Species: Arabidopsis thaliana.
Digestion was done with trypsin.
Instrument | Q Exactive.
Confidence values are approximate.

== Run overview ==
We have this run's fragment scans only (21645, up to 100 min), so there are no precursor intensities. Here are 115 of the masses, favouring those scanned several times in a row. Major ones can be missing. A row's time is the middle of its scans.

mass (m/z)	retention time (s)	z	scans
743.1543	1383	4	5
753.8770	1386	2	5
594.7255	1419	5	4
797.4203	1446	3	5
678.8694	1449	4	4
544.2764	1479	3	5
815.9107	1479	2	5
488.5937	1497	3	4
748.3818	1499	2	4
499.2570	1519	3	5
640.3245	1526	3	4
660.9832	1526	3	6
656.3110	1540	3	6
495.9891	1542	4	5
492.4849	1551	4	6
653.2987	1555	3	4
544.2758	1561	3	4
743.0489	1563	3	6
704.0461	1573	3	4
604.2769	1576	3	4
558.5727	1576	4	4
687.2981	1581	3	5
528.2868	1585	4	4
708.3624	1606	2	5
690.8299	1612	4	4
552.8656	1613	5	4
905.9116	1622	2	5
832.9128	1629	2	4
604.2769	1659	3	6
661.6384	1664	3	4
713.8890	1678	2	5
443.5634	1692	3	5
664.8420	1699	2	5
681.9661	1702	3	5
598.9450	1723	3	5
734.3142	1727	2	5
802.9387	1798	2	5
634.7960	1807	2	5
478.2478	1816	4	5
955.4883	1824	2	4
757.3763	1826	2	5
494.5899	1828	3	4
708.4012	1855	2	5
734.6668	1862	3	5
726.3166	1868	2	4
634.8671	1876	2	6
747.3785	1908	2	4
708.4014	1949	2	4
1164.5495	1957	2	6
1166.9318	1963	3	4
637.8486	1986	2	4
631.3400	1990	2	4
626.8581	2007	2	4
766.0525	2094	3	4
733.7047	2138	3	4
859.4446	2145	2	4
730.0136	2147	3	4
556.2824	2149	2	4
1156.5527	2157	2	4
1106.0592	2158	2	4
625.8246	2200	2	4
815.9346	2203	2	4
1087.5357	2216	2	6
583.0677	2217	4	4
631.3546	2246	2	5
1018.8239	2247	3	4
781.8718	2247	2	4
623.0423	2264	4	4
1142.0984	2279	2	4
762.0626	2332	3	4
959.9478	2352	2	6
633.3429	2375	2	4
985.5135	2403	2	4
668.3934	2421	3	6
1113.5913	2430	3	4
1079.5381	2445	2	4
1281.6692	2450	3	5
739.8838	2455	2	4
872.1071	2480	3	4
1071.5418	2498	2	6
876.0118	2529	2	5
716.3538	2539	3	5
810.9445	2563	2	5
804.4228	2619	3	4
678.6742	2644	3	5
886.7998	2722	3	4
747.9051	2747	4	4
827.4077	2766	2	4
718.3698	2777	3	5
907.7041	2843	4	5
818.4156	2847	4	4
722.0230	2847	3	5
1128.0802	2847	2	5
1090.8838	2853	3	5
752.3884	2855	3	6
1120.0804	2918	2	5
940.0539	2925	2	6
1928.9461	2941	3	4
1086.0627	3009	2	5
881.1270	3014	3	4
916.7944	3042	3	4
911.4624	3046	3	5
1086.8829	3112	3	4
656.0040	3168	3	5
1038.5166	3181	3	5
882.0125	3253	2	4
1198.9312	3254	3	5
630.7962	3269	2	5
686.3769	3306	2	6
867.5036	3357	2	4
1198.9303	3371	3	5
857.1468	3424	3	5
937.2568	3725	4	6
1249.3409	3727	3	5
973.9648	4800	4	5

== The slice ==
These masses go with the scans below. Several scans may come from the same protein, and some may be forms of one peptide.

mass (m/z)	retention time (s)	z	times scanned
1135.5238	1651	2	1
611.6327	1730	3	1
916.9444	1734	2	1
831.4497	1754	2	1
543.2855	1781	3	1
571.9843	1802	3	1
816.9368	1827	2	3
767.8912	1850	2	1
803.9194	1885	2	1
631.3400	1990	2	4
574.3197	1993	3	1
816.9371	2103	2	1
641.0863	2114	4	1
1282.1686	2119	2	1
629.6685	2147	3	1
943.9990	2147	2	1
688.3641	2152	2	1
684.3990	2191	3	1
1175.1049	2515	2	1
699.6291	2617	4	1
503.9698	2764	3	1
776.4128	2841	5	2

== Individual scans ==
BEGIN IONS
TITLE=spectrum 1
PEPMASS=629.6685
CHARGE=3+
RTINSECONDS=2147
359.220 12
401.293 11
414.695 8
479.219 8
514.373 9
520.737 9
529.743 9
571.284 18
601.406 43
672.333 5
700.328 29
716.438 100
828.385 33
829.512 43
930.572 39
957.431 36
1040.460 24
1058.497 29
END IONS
Fragment ions: 401.293 = y3, 514.373 = y4, 601.406 = y5, 716.438 = y6, 829.512 = y7, 930.572 = y8, 571.284 = b5, 700.328 = b6, 828.385 = b7, 414.695 = b7 2+, 957.431 = b8, 479.219 = b8 2+, 529.743 = b9 2+, 1040.460 = b9-H2O, 520.737 = b9-H2O 2+, 672.333 = a6
Peptide matches:
#1 TTRPDEQETLDSLLIR [0.99]
Protein: Protein HIGH CHLOROPHYLL FLUORESCENCE PHENOTYPE 173, chloroplastic (HCF173, Q8W4D6)

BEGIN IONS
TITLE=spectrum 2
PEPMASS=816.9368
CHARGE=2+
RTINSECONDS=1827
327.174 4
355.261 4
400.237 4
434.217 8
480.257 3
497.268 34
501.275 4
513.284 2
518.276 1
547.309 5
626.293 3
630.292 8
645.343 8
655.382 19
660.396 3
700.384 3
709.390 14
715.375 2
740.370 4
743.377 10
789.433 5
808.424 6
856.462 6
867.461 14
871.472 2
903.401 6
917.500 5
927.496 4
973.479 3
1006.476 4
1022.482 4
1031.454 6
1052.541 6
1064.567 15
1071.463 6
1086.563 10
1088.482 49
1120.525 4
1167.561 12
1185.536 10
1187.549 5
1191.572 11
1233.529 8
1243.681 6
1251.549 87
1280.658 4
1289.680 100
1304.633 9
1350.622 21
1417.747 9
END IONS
Fragment ions: 547.309 = y5, 660.396 = y6, 789.433 = y7, 917.500 = y8, 1064.567 = y9, 1289.680 = y11, 645.343 = y11 2+, 709.390 = y12 2+, 973.479 = b8, 1086.563 = b9, 700.384 = y12-H2O 2+, 808.424 = parent-NH3 2+, 630.292 = PQFQE internal, 743.377 = PQFQEI internal
Peptide matches:
#1 TNKPQFQEIIAS[Formyl]TK [0.55]
#2 TNKPQFQEIIAST[Formyl]K [0.25]
#3 none of these [0.20]
Protein: ATP synthase subunit alpha, chloroplastic (atpA, P56757)

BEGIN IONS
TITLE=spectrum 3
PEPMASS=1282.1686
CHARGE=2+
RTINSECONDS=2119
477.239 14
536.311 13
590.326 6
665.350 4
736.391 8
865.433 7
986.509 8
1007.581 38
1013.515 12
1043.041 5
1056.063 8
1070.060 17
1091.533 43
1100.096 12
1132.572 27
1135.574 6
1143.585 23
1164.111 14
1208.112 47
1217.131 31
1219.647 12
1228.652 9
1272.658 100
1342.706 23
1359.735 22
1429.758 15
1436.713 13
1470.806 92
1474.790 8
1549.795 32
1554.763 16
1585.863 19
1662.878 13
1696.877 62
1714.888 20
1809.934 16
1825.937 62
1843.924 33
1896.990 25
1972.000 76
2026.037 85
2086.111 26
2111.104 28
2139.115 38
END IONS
Fragment ions: 536.311 = y4, 665.350 = y5, 736.391 = y6, 865.433 = y7, 1091.533 = y9, 1429.758 = y12, 1585.863 = y13, 1714.888 = y14, 1843.924 = y15, 1972.000 = y17, 986.509 = y17 2+, 1043.041 = y18 2+, 1164.111 = y20 2+, 477.239 = b4, 590.326 = b5, 1132.572 = b10, 1342.706 = b12, 1470.806 = b13, 1696.877 = b15, 1825.937 = b16, 1896.990 = b17, 2026.037 = b18, 1013.515 = b18 2+, 2139.115 = b19, 1070.060 = b19 2+, 1143.585 = b20 2+, 1208.112 = b21 2+, 2111.104 = a19, 1272.658 = parent-NH3 2+
Peptide matches:
#1 YAELLGAEERPLKPEEAELFEK isolated at M+2 [0.99]
Protein: Serine protease SPPA, chloroplastic (SPPA, Q9C9C0)

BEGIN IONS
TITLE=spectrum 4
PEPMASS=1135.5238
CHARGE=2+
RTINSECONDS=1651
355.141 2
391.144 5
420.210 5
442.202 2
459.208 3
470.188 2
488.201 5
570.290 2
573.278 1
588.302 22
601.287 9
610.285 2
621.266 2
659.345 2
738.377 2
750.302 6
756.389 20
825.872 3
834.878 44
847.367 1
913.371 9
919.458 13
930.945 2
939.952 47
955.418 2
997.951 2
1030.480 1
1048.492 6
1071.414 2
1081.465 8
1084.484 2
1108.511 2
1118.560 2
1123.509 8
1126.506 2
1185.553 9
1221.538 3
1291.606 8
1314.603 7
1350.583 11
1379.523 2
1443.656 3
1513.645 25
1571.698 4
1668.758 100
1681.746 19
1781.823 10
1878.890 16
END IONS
Fragment ions: 420.210 = y4, 588.302 = y6, 659.345 = y7, 756.389 = y8, 919.458 = y9, 1048.492 = y10, 1185.553 = y11, 1314.603 = y12, 1571.698 = y14, 1668.758 = y15, 834.878 = y15 2+, 1781.823 = y16, 1878.890 = y17, 939.952 = y17 2+, 391.144 = b4, 488.201 = b5, 601.287 = b6, 955.418 = b9, 1084.484 = b10, 1221.538 = b11, 1350.583 = b12, 1513.645 = b13, 1681.746 = b15, 570.290 = y6-H2O, 738.377 = y8-H2O, 1030.480 = y10-H2O, 825.872 = y15-H2O 2+, 930.945 = y17-H2O 2+, 470.188 = b5-H2O, 1126.506 = parent-NH3 2+, 621.266 = PEQEH internal, 750.302 = PEQEHE internal
Peptide matches:
#1 SSTDPLPEQEHEYPAPAASDK isolated at M+1 [0.99]
Protein: Protochlorophyllide-dependent translocon component 52, chloroplastic (PTC52, Q8W496)

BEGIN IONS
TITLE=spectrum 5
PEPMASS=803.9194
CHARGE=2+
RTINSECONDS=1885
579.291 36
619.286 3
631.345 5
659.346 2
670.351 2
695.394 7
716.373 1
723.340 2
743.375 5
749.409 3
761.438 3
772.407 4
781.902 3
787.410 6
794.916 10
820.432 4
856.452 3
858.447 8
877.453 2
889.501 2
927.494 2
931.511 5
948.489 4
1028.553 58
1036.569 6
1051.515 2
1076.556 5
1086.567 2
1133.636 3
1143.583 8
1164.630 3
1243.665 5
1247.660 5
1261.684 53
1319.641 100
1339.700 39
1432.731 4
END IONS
Fragment ions: 659.346 = y5, 787.410 = y7, 858.447 = y8, 1028.553 = y10, 1143.583 = y11, 1339.700 = y13, 670.351 = y13 2+, 579.291 = b5, 749.409 = b7, 820.432 = b8, 877.453 = b9, 948.489 = b10, 1076.556 = b11, 1319.641 = b13, 1432.731 = b14, 619.286 = b6-NH3, 794.916 = parent-H2O 2+
Peptide matches:
#1 [Gln->pyro-Glu]-QRPVDGLAGAQQDLR [0.99]
Protein: Protein HIGH CHLOROPHYLL FLUORESCENCE PHENOTYPE 173, chloroplastic (HCF173, Q8W4D6)
Further peaks fit a co-eluting peptide: TNKPQFQEIIASTK, charge 2, m/z 802.94; its peaks: 716.373 = b6, 889.501 = y8, 1036.569 = y9, 1086.567 = b9, 1164.630 = y10, 1261.684 = y11

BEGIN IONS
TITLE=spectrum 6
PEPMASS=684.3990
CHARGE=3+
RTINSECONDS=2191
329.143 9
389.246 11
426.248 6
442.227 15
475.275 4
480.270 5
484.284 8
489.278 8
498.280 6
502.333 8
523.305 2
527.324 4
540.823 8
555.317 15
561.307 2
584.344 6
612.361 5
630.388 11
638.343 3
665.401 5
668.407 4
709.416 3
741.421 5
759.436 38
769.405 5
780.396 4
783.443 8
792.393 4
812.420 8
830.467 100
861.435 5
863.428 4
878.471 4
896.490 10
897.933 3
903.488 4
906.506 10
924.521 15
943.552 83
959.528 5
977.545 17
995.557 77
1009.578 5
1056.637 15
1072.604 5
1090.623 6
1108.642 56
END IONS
Fragment ions: 389.246 = y3, 502.333 = y4, 630.388 = y5, 759.436 = y6, 830.467 = y7, 943.552 = y8, 1056.637 = y9, 924.521 = b10, 995.557 = b11, 498.280 = b11 2+, 1108.642 = b12, 741.421 = y6-H2O, 665.401 = b7-H2O, 906.506 = b10-H2O, 977.545 = b11-H2O, 489.278 = b11-H2O 2+, 1090.623 = b12-H2O, 484.284 = EQLI internal
Peptide matches:
#1 VKGPLSTPGSAIIAEQLIEK [0.90]
Protein: Serine protease SPPA, chloroplastic (SPPA, Q9C9C0)

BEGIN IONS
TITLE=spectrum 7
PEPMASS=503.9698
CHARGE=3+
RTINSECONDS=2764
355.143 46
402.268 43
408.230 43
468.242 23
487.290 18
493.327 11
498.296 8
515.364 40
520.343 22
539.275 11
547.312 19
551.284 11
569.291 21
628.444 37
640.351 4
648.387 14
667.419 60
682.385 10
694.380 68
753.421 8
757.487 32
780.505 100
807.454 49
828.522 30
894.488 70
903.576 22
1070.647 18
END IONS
Fragment ions: 402.268 = y4, 515.364 = y5, 628.444 = y6, 757.487 = y7, 828.522 = y8, 1070.647 = y10, 648.387 = y12 2+, 569.291 = b5, 682.385 = b6, 753.421 = b7, 551.284 = b5-H2O, 498.296 = parent-NH3 3+
Peptide matches:
#1 LTPQELAELIAAIK [0.99]
Protein: Glutamyl-tRNA(Gln) amidotransferase subunit B, chloroplastic/mitochondrial (GATB, Q9FV81)

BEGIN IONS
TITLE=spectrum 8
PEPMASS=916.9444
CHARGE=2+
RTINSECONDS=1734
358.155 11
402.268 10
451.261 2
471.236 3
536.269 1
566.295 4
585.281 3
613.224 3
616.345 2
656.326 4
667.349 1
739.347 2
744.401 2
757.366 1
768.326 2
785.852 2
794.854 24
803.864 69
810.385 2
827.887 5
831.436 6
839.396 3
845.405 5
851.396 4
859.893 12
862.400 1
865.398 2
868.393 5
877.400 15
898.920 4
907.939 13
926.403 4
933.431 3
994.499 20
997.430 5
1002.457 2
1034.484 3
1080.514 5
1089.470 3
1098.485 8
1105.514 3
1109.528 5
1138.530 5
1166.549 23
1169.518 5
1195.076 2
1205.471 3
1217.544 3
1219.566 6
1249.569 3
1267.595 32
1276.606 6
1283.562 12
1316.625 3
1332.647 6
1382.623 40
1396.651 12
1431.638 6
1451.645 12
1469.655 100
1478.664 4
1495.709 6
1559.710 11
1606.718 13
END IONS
Fragment ions: 616.345 = y5, 744.401 = y6, 831.436 = y7, 994.499 = y8, 1109.528 = y9, 1166.549 = y10, 1267.595 = y11, 1382.623 = y12, 1469.655 = y13, 1606.718 = y14, 803.864 = y14 2+, 566.295 = b5, 667.349 = b6, 839.396 = b8, 1002.457 = b9, 1217.544 = b11, 1316.625 = b12, 1431.638 = b13, 1451.645 = y13-H2O, 794.854 = y14-H2O 2+, 851.396 = y15-H2O 2+, 907.939 = parent-H2O 2+
Peptide matches:
#1 LLHSDTGDYSQVDLNR [0.99]
Protein: Glutamyl-tRNA(Gln) amidotransferase subunit B, chloroplastic/mitochondrial (GATB, Q9FV81)

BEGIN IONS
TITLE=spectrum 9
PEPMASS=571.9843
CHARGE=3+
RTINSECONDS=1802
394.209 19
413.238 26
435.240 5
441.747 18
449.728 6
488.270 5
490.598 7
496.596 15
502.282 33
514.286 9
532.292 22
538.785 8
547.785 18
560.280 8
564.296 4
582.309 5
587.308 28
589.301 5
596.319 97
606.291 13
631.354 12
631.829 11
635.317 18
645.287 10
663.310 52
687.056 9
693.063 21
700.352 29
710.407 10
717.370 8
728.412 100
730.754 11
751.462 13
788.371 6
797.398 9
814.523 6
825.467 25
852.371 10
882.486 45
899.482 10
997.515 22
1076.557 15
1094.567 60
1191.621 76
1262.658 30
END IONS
Fragment ions: 532.292 = y4, 631.354 = y5, 728.412 = y6, 825.467 = y7, 413.238 = y7 2+, 882.486 = y8, 441.747 = y8 2+, 997.515 = y9, 1094.567 = y10, 547.785 = y10 2+, 1191.621 = y11, 596.319 = y11 2+, 1262.658 = y12, 631.829 = y12 2+, 496.596 = y14 3+, 710.407 = y6-H2O, 1076.557 = y10-H2O, 538.785 = y10-H2O 2+, 587.308 = y11-H2O 2+, 394.209 = PQAP internal, 435.240 = PVHT internal, 582.309 = PVHTF internal, 606.291 = PQAPPD internal
Peptide matches:
#1 LIPQAPPDGPPVHTFK [0.99]
Protein: Protochlorophyllide-dependent translocon component 52, chloroplastic (PTC52, Q8W496)

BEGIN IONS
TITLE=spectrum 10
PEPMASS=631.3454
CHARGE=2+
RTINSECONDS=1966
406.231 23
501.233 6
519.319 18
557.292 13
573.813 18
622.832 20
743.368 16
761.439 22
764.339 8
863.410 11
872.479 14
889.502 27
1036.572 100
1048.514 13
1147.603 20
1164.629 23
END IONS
Fragment ions: 406.231 = y4, 519.319 = y5, 761.439 = y7, 889.502 = y8, 1036.572 = y9, 1164.629 = y10, 743.368 = b6, 872.479 = y8-NH3, 1147.603 = y10-NH3, 573.813 = y10-H2O 2+, 622.832 = parent-NH3 2+
Peptide matches:
#1 PQFQEIIASTK [0.99]
Protein: ATP synthase subunit alpha, chloroplastic (atpA, P56757)

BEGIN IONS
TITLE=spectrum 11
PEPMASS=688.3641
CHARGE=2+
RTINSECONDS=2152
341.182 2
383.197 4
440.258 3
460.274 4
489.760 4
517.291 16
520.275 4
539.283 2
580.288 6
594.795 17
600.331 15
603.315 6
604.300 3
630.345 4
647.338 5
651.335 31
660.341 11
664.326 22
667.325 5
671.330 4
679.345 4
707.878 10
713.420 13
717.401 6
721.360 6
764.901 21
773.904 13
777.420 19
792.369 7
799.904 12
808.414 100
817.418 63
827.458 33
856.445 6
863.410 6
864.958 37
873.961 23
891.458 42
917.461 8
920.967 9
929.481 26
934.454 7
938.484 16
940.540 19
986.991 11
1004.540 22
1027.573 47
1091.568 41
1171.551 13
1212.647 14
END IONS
Fragment ions: 460.274 = y3, 517.291 = y4, 664.326 = y5, 777.420 = y6, 891.458 = y7, 1004.540 = y8, 1091.568 = y9, 600.331 = y5-CH4SO, 827.458 = y7-CH4SO, 940.540 = y8-CH4SO, 1027.573 = y9-CH4SO
Peptide matches:
#1 VGQSLNIM[Oxidation]GWVR [0.99]
Protein: Asparagine--tRNA ligase, chloroplastic/mitochondrial (SYNO, O48593)

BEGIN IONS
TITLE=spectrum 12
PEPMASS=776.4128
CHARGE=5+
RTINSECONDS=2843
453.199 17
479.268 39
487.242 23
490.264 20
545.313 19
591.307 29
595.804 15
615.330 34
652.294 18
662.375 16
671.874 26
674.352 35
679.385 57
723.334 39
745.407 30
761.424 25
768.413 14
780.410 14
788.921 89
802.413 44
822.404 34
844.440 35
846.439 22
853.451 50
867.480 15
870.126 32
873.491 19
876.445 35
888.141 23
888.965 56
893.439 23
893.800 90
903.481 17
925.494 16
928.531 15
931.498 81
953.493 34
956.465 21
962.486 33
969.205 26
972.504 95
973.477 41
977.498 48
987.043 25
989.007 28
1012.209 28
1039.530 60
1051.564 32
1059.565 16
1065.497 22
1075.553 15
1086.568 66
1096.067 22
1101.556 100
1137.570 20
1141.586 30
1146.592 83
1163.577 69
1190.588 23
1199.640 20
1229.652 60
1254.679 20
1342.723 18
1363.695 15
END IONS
Fragment ions: 545.313 = y4, 674.352 = y5, 802.413 = y6, 972.504 = y8, 1101.556 = y9, 1229.652 = y10, 615.330 = y10 2+, 1342.723 = y11, 671.874 = y11 2+, 745.407 = y12 2+, 788.921 = y13 2+, 853.451 = y14 2+, 888.965 = y15 2+, 953.493 = y16 2+, 989.007 = y17 2+, 1039.530 = y18 2+, 1096.067 = y19 2+, 1146.592 = y20 2+, 870.126 = y23 3+, 893.800 = y24 3+, 931.498 = y25 3+, 969.205 = y26 3+, 1012.209 = y27 3+, 844.440 = b7, 973.477 = b8, 487.242 = b8 2+, 1086.568 = b9, 1199.640 = b10, 987.043 = b18 2+, 1051.564 = b19 2+, 780.410 = y13-NH3 2+, 956.465 = b8-NH3
Peptide matches:
#1 TNKPQFQEIIASTKTLTAEAESFLKEGIQEQLER [0.99]
Protein: ATP synthase subunit alpha, chloroplastic (atpA, P56757)

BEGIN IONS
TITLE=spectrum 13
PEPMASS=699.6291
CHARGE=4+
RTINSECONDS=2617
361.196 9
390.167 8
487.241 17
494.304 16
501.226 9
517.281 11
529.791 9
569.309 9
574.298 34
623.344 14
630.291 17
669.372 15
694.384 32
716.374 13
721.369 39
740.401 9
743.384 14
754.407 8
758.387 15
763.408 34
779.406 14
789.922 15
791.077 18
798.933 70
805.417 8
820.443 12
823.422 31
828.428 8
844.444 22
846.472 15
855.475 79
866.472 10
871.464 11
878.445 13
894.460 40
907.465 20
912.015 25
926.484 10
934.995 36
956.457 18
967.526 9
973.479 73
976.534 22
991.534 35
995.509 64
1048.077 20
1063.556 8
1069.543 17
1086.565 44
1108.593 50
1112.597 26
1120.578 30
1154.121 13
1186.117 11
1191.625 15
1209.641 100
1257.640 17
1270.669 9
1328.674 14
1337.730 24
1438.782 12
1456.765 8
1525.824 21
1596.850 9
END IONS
Against scan 12, the neutral mass is about 1082.54 Da lighter. Recurring here: scan 12's b7, b8, b8 2+ and b9.
Fragment ions: 494.304 = y4, 623.344 = y5, 694.384 = y6, 823.422 = y7, 894.460 = y8, 995.509 = y9, 1108.593 = y10, 1209.641 = y11, 1337.730 = y12, 669.372 = y12 2+, 1438.782 = y13, 1525.824 = y14, 763.408 = y14 2+, 1596.850 = y15, 798.933 = y15 2+, 855.475 = y16 2+, 912.015 = y17 2+, 976.534 = y18 2+, 569.309 = b5, 716.374 = b6, 844.444 = b7, 973.479 = b8, 487.241 = b8 2+, 1086.565 = b9, 1270.669 = b11, 805.417 = y7-H2O, 1191.625 = y11-H2O, 754.407 = y14-H2O 2+, 789.922 = y15-H2O 2+, 846.472 = y16-H2O 2+, 967.526 = y18-H2O 2+, 956.457 = b8-NH3, 1069.543 = b9-NH3, 721.369 = b13-NH3 2+, 1186.117 = b22-H2O 2+, 630.291 = PQFQE internal
Peptide matches:
#1 TNKPQFQEIIASTKTLTAEAESFLK [0.99]
Protein: ATP synthase subunit alpha, chloroplastic (atpA, P56757)
Further peaks fit a co-eluting peptide: TVLIM[Oxidation]ELINNIAKAHGGVSVFGGVGER, charge 4, m/z 700.13; its peaks: 574.298 = y6, 907.465 = y9, 1063.556 = y11, 1120.578 = y12, 1257.640 = y13, 1328.674 = y14, 1456.765 = y15

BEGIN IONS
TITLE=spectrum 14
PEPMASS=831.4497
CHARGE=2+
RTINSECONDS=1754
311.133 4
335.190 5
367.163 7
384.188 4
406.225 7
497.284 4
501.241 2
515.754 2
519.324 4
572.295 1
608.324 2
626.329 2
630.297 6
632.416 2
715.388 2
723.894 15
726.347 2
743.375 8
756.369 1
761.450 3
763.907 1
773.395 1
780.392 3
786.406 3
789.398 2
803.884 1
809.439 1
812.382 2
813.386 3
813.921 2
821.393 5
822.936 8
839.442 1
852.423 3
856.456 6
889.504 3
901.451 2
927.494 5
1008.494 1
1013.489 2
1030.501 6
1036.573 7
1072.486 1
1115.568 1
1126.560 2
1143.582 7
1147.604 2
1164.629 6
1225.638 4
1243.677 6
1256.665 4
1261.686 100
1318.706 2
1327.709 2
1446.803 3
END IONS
Compared with scan 10, this peptide measures about 400.21 Da heavier. Shared peaks include that scan's y4, y5, y7, y8, y9 and y10. Moved by the same mass: scan 10's b6 to 1143.582 (b9 here).
Fragment ions: 335.190 = y3, 406.225 = y4, 519.324 = y5, 761.450 = y7, 889.504 = y8, 1036.573 = y9, 1164.629 = y10, 1261.686 = y11, 1446.803 = y12, 723.894 = y12 2+, 626.329 = b5, 773.395 = b6, 901.451 = b7, 1030.501 = b8, 515.754 = b8 2+, 1143.582 = b9, 572.295 = b9 2+, 1256.665 = b10, 1327.709 = b11, 1147.604 = y10-NH3, 1243.677 = y11-H2O, 715.388 = y12-NH3 2+, 384.188 = b3-NH3, 608.324 = b5-H2O, 756.369 = b6-NH3, 1013.489 = b8-NH3, 1126.560 = b9-NH3, 822.936 = parent-NH3 2+, 743.375 = PQFQEI internal
Peptide matches:
#1 TNK[Carbamidomethyl]PQFQEIIASTK [0.75]
#2 none of these [0.25]
Protein: ATP synthase subunit alpha, chloroplastic (atpA, P56757), if the peptide is right

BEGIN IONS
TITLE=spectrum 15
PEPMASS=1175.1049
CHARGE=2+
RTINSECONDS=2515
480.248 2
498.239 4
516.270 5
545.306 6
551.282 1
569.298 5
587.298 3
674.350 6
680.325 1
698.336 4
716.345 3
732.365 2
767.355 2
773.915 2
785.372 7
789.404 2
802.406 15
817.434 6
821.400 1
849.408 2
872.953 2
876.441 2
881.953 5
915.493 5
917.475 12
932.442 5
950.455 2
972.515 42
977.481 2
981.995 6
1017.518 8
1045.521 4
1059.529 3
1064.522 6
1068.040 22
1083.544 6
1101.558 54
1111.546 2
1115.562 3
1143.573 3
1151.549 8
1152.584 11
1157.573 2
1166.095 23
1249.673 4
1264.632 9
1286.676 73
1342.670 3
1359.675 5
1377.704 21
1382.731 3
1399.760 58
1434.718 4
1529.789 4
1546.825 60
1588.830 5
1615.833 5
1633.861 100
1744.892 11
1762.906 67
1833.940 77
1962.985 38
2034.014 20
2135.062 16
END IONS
Compared with scan 12, this peptide measures about 1528.83 Da lighter. Shared peaks include that scan's y4, y5, y6, y8 and y9.
Fragment ions: 545.306 = y4, 674.350 = y5, 802.406 = y6, 915.493 = y7, 972.515 = y8, 1101.558 = y9, 1286.676 = y10, 1399.760 = y11, 1546.825 = y12, 773.915 = y12 2+, 1633.861 = y13, 817.434 = y13 2+, 1762.906 = y14, 881.953 = y14 2+, 1833.940 = y15, 917.475 = y15 2+, 1962.985 = y16, 981.995 = y16 2+, 2034.014 = y17, 1017.518 = y17 2+, 2135.062 = y18, 1068.040 = y18 2+, 516.270 = b5, 716.345 = b7, 950.455 = b9, 1377.704 = b12, 1434.718 = b13, 1083.544 = y9-H2O, 1382.731 = y11-NH3, 1744.892 = y14-H2O, 872.953 = y14-H2O 2+, 1059.529 = y18-NH3 2+, 569.298 = b6-H2O, 698.336 = b7-H2O, 785.372 = b8-H2O, 932.442 = b9-H2O, 1045.521 = b10-H2O, 1359.675 = b12-H2O, 1529.789 = b14-H2O, 1166.095 = parent-H2O 2+
Peptide matches:
#1 TLTAEAESFLK[Carbamidomethyl]EGIQEQLER [0.90]
Protein: ATP synthase subunit alpha, chloroplastic (atpA, P56757)

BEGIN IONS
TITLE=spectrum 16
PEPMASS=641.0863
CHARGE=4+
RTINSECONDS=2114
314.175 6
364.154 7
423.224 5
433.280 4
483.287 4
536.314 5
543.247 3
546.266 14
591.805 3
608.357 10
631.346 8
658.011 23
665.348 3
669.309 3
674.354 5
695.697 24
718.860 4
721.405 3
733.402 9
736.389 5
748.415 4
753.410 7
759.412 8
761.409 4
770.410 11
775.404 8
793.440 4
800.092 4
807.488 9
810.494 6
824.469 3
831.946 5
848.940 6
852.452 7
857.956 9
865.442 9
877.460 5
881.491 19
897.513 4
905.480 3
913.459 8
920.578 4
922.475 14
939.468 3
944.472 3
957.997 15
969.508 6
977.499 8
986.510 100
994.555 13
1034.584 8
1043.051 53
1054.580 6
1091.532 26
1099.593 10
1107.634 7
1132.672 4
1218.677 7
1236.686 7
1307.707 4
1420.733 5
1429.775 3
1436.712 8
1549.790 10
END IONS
Fragment ions: 423.224 = y3, 536.314 = y4, 665.348 = y5, 736.389 = y6, 865.442 = y7, 1091.532 = y9, 546.266 = y9 2+, 1429.775 = y12, 793.440 = y13 2+, 857.956 = y14 2+, 922.475 = y15 2+, 957.997 = y16 2+, 986.510 = y17 2+, 658.011 = y17 3+, 1043.051 = y18 2+, 695.697 = y18 3+, 1099.593 = y19 2+, 733.402 = y19 3+, 800.092 = y21 3+, 364.154 = b3, 848.940 = b15 2+, 913.459 = b16 2+, 977.499 = y17-H2O 2+, 669.309 = PEEAEL internal
Peptide matches:
#1 YAELLGAEERPLKPEEAELFEK [0.99]
Protein: Serine protease SPPA, chloroplastic (SPPA, Q9C9C0)

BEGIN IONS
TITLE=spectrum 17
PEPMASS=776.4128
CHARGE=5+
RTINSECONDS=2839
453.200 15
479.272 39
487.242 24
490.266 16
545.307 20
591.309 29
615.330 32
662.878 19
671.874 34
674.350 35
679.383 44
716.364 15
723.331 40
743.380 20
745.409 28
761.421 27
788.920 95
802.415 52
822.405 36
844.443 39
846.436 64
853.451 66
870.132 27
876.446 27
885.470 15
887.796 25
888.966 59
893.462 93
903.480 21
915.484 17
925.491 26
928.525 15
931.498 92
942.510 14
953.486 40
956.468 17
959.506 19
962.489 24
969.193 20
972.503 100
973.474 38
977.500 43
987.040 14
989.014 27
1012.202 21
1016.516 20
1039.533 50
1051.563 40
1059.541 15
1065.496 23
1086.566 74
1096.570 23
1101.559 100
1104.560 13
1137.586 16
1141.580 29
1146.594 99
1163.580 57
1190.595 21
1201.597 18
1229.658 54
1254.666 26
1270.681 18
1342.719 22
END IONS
Same precursor as scan 12 and at about the same time. The peaks in common include that scan's y16 2+, y17 2+, y18 2+, y20 2+, y23 3+, y25 3+, y26 3+ and y27 3+.
Fragment ions: 545.307 = y4, 674.350 = y5, 802.415 = y6, 915.484 = y7, 972.503 = y8, 1101.559 = y9, 1229.658 = y10, 615.330 = y10 2+, 1342.719 = y11, 671.874 = y11 2+, 745.409 = y12 2+, 788.920 = y13 2+, 853.451 = y14 2+, 888.966 = y15 2+, 953.486 = y16 2+, 989.014 = y17 2+, 1039.533 = y18 2+, 1146.594 = y20 2+, 870.132 = y23 3+, 931.498 = y25 3+, 969.193 = y26 3+, 1012.202 = y27 3+, 716.364 = b6, 844.443 = b7, 973.474 = b8, 487.242 = b8 2+, 1086.566 = b9, 1270.681 = b11, 987.040 = b18 2+, 1051.563 = b19 2+, 1137.586 = y20-H2O 2+, 591.309 = b10-H2O 2+, 942.510 = b17-H2O 2+, 743.380 = PQFQEI internal
Peptide matches:
#1 TNKPQFQEIIASTKTLTAEAESFLKEGIQEQLER [0.99]
Protein: ATP synthase subunit alpha, chloroplastic (atpA, P56757)

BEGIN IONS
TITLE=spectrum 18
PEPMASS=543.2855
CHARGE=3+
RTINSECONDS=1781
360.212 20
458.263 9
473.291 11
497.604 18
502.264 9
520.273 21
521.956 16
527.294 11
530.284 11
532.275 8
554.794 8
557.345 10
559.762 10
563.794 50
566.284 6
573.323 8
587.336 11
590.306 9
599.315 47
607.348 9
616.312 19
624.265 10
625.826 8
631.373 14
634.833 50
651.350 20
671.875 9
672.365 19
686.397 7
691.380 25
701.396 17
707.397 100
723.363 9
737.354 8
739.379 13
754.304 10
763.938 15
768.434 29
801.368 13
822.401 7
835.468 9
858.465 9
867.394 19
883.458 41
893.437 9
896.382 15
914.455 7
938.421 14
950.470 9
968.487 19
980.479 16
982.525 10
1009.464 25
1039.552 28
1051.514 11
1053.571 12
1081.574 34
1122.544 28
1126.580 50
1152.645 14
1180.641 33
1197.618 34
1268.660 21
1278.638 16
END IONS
Fragment ions: 631.373 = y5, 768.434 = y6, 883.458 = y7, 982.525 = y8, 1039.552 = y9, 520.273 = y9 2+, 1126.580 = y10, 563.794 = y10 2+, 1197.618 = y11, 599.315 = y11 2+, 1268.660 = y12, 634.833 = y12 2+, 691.380 = y13 2+, 554.794 = y10-H2O 2+, 590.306 = y11-H2O 2+, 625.826 = y12-H2O 2+, 521.956 = parent-CH4SO 3+
Peptide matches:
#1 M[Oxidation]VLAASGVDHEELLK [0.99]
Protein: Probable mitochondrial-processing peptidase subunit alpha-2, chloroplastic/mitochondrial (MPPalpha2, O04308)

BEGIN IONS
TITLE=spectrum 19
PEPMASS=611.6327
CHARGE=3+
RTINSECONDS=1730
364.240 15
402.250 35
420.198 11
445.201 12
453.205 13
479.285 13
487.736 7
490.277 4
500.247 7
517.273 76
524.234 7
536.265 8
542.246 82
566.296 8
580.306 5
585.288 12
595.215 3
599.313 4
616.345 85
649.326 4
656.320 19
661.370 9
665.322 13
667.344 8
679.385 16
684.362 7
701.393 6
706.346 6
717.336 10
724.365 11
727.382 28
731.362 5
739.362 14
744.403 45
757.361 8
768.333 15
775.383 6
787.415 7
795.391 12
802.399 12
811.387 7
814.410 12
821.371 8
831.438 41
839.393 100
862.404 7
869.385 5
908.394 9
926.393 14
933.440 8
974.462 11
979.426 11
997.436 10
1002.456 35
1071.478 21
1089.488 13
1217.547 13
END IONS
Same neutral mass as scan 8, in a different charge state and at about the same time. Recurring here: scan 8's b5, b6, b8, b9, b11, y5, y6 and y7.
Fragment ions: 402.250 = y3, 517.273 = y4, 616.345 = y5, 744.403 = y6, 831.438 = y7, 566.296 = b5, 667.344 = b6, 724.365 = b7, 839.393 = b8, 420.198 = b8 2+, 1002.456 = b9, 1089.488 = b10, 1217.547 = b11, 500.247 = y4-NH3, 599.313 = y5-NH3, 727.382 = y6-NH3, 814.410 = y7-NH3, 649.326 = b6-H2O, 1071.478 = b10-H2O, 974.462 = a9
Peptide matches:
#1 LLHSDTGDYSQVDLNR [0.99]
Protein: Glutamyl-tRNA(Gln) amidotransferase subunit B, chloroplastic/mitochondrial (GATB, Q9FV81)

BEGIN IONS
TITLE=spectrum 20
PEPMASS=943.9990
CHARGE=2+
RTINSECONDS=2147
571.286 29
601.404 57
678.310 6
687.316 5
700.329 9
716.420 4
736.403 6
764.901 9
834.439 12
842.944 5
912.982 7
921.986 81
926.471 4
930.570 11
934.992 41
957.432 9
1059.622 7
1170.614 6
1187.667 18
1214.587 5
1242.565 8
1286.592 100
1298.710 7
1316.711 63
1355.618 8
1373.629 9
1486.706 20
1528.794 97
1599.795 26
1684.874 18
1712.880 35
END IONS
Same neutral mass as scan 1, at another charge and at about the same time. Recurring here: scan 1's b5, b6, b8, y5 and y8.
Fragment ions: 601.404 = y5, 930.570 = y8, 1187.667 = y10, 1316.711 = y11, 1528.794 = y13, 764.901 = y13 2+, 842.944 = y14 2+, 571.286 = b5, 700.329 = b6, 957.432 = b8, 1286.592 = b11, 1373.629 = b12, 687.316 = b12 2+, 1486.706 = b13, 1599.795 = b14, 1712.880 = b15, 1298.710 = y11-H2O, 834.439 = y14-NH3 2+, 1355.618 = b12-H2O, 678.310 = b12-H2O 2+, 1684.874 = a15, 934.992 = parent-H2O 2+
Peptide matches:
#1 TTRPDEQETLDSLLIR [0.99]
Protein: Protein HIGH CHLOROPHYLL FLUORESCENCE PHENOTYPE 173, chloroplastic (HCF173, Q8W4D6)

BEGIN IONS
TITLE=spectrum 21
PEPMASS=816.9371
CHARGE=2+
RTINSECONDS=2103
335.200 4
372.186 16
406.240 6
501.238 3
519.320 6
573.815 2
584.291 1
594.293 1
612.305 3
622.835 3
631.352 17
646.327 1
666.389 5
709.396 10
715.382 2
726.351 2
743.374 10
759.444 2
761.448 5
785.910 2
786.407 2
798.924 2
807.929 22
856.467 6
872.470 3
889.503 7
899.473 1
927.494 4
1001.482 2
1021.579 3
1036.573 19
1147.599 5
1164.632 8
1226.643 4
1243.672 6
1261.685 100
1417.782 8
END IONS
Relative to scan 10, the neutral mass is about 371.18 Da heavier. Recurring here: scan 10's y4, y5, y7, y8, y9 and y10.
Fragment ions: 335.200 = y3, 406.240 = y4, 519.320 = y5, 761.448 = y7, 889.503 = y8, 1036.573 = y9, 1164.632 = y10, 1261.685 = y11, 631.352 = y11 2+, 1417.782 = y12, 709.396 = y12 2+, 372.186 = b3, 1001.482 = b8, 501.238 = b8 2+, 872.470 = y8-NH3, 1147.599 = y10-NH3, 573.815 = y10-H2O 2+, 1243.672 = y11-H2O, 622.835 = y11-NH3 2+, 726.351 = b6-H2O, 807.929 = parent-H2O 2+, 743.374 = PQFQEI internal
Peptide matches:
#1 TNK[Formyl]PQFQEIIASTK [0.90]
Protein: ATP synthase subunit alpha, chloroplastic (atpA, P56757)

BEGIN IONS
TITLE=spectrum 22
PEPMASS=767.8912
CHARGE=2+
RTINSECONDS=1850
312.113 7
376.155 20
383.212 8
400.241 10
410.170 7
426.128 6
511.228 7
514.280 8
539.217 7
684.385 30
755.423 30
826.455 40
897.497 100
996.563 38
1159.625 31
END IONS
Fragment ions: 514.280 = y4, 684.385 = y6, 755.423 = y7, 826.455 = y8, 897.497 = y9, 996.563 = y10, 1159.625 = y11, 376.155 = b3, 539.217 = b4, 511.228 = a4
Peptide matches:
#1 LDM[Oxidation]YVAAAGINPQR [0.99]
Protein: NAD-dependent malic enzyme 2, mitochondrial (NAD-ME2, Q8L7K9)

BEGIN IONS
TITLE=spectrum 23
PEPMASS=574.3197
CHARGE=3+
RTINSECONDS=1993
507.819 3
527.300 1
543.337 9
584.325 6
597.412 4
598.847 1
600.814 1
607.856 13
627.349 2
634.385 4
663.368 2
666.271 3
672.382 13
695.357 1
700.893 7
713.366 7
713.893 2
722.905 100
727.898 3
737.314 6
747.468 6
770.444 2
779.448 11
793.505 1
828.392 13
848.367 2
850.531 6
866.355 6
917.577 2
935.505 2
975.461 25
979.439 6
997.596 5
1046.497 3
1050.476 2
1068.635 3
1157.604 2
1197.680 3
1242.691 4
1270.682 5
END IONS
Fragment ions: 597.412 = y5, 507.819 = y9 2+, 543.337 = y10 2+, 607.856 = y11 2+, 672.382 = y12 2+, 722.905 = y13 2+, 779.448 = y14 2+, 793.505 = y7-NH3, 850.531 = y8-NH3, 997.596 = y9-NH3, 1068.635 = y10-NH3, 1197.680 = y11-NH3, 713.893 = y13-H2O 2+, 770.444 = y14-H2O 2+
Peptide matches:
#1 YITEEAFGGRPVIIR [0.99]
Protein: Asparagine--tRNA ligase, chloroplastic/mitochondrial (SYNO, O48593)

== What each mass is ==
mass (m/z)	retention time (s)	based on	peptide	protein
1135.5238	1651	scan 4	SSTDPLPEQEHEYPAPAASDK isolated at M+1	PTC52
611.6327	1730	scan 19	LLHSDTGDYSQVDLNR	GATB
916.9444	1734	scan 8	LLHSDTGDYSQVDLNR	GATB
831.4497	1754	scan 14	TNK[Carbamidomethyl]PQFQEIIASTK (uncertain)	atpA, if the peptide is right
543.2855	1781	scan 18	M[Oxidation]VLAASGVDHEELLK	MPPalpha2
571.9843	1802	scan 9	LIPQAPPDGPPVHTFK	PTC52
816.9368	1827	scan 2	TNKPQFQEIIAS[Formyl]TK (site uncertain)	atpA
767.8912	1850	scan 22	LDM[Oxidation]YVAAAGINPQR	NAD-ME2
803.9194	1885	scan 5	[Gln->pyro-Glu]-QRPVDGLAGAQQDLR	HCF173
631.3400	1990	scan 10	PQFQEIIASTK	atpA
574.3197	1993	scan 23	YITEEAFGGRPVIIR	SYNO
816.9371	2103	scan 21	TNK[Formyl]PQFQEIIASTK	atpA
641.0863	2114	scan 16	YAELLGAEERPLKPEEAELFEK	SPPA
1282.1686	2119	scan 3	YAELLGAEERPLKPEEAELFEK isolated at M+2	SPPA
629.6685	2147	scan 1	TTRPDEQETLDSLLIR	HCF173
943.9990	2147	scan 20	TTRPDEQETLDSLLIR	HCF173
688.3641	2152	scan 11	VGQSLNIM[Oxidation]GWVR	SYNO
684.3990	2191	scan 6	VKGPLSTPGSAIIAEQLIEK	SPPA
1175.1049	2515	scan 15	TLTAEAESFLK[Carbamidomethyl]EGIQEQLER	atpA
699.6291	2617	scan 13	TNKPQFQEIIASTKTLTAEAESFLK	atpA
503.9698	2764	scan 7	LTPQELAELIAAIK	GATB
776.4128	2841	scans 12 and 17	TNKPQFQEIIASTKTLTAEAESFLKEGIQEQLER	atpA

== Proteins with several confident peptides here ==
- Scans 1, 5 and 20: 2 peptides of Protein HIGH CHLOROPHYLL FLUORESCENCE PHENOTYPE 173, chloroplastic (HCF173, Q8W4D6). These scans cover residues 133-148 and 435-449 of its 598 residues.
- Scans 2, 10, 12, 13, 15, 17 and 21: 5 peptides of ATP synthase subunit alpha, chloroplastic (atpA, P56757). These scans cover residues 467-500 of its 507 residues. Scan 14 may belong here too.
- Scans 3, 6 and 16: 2 peptides of Serine protease SPPA, chloroplastic (SPPA, Q9C9C0). These scans cover residues 388-407 and 511-532 of its 677 residues.
- Scans 4 and 9: 2 peptides of Protochlorophyllide-dependent translocon component 52, chloroplastic (PTC52, Q8W496). These scans cover residues 162-177 and 328-348 of its 559 residues.
- Scans 7, 8 and 19: 2 peptides of Glutamyl-tRNA(Gln) amidotransferase subunit B, chloroplastic/mitochondrial (GATB, Q9FV81). These scans cover residues 201-216 and 438-451 of its 550 residues.
- Scans 11 and 23: 2 peptides of Asparagine--tRNA ligase, chloroplastic/mitochondrial (SYNO, O48593). These scans cover residues 108-119 and 444-458 of its 567 residues.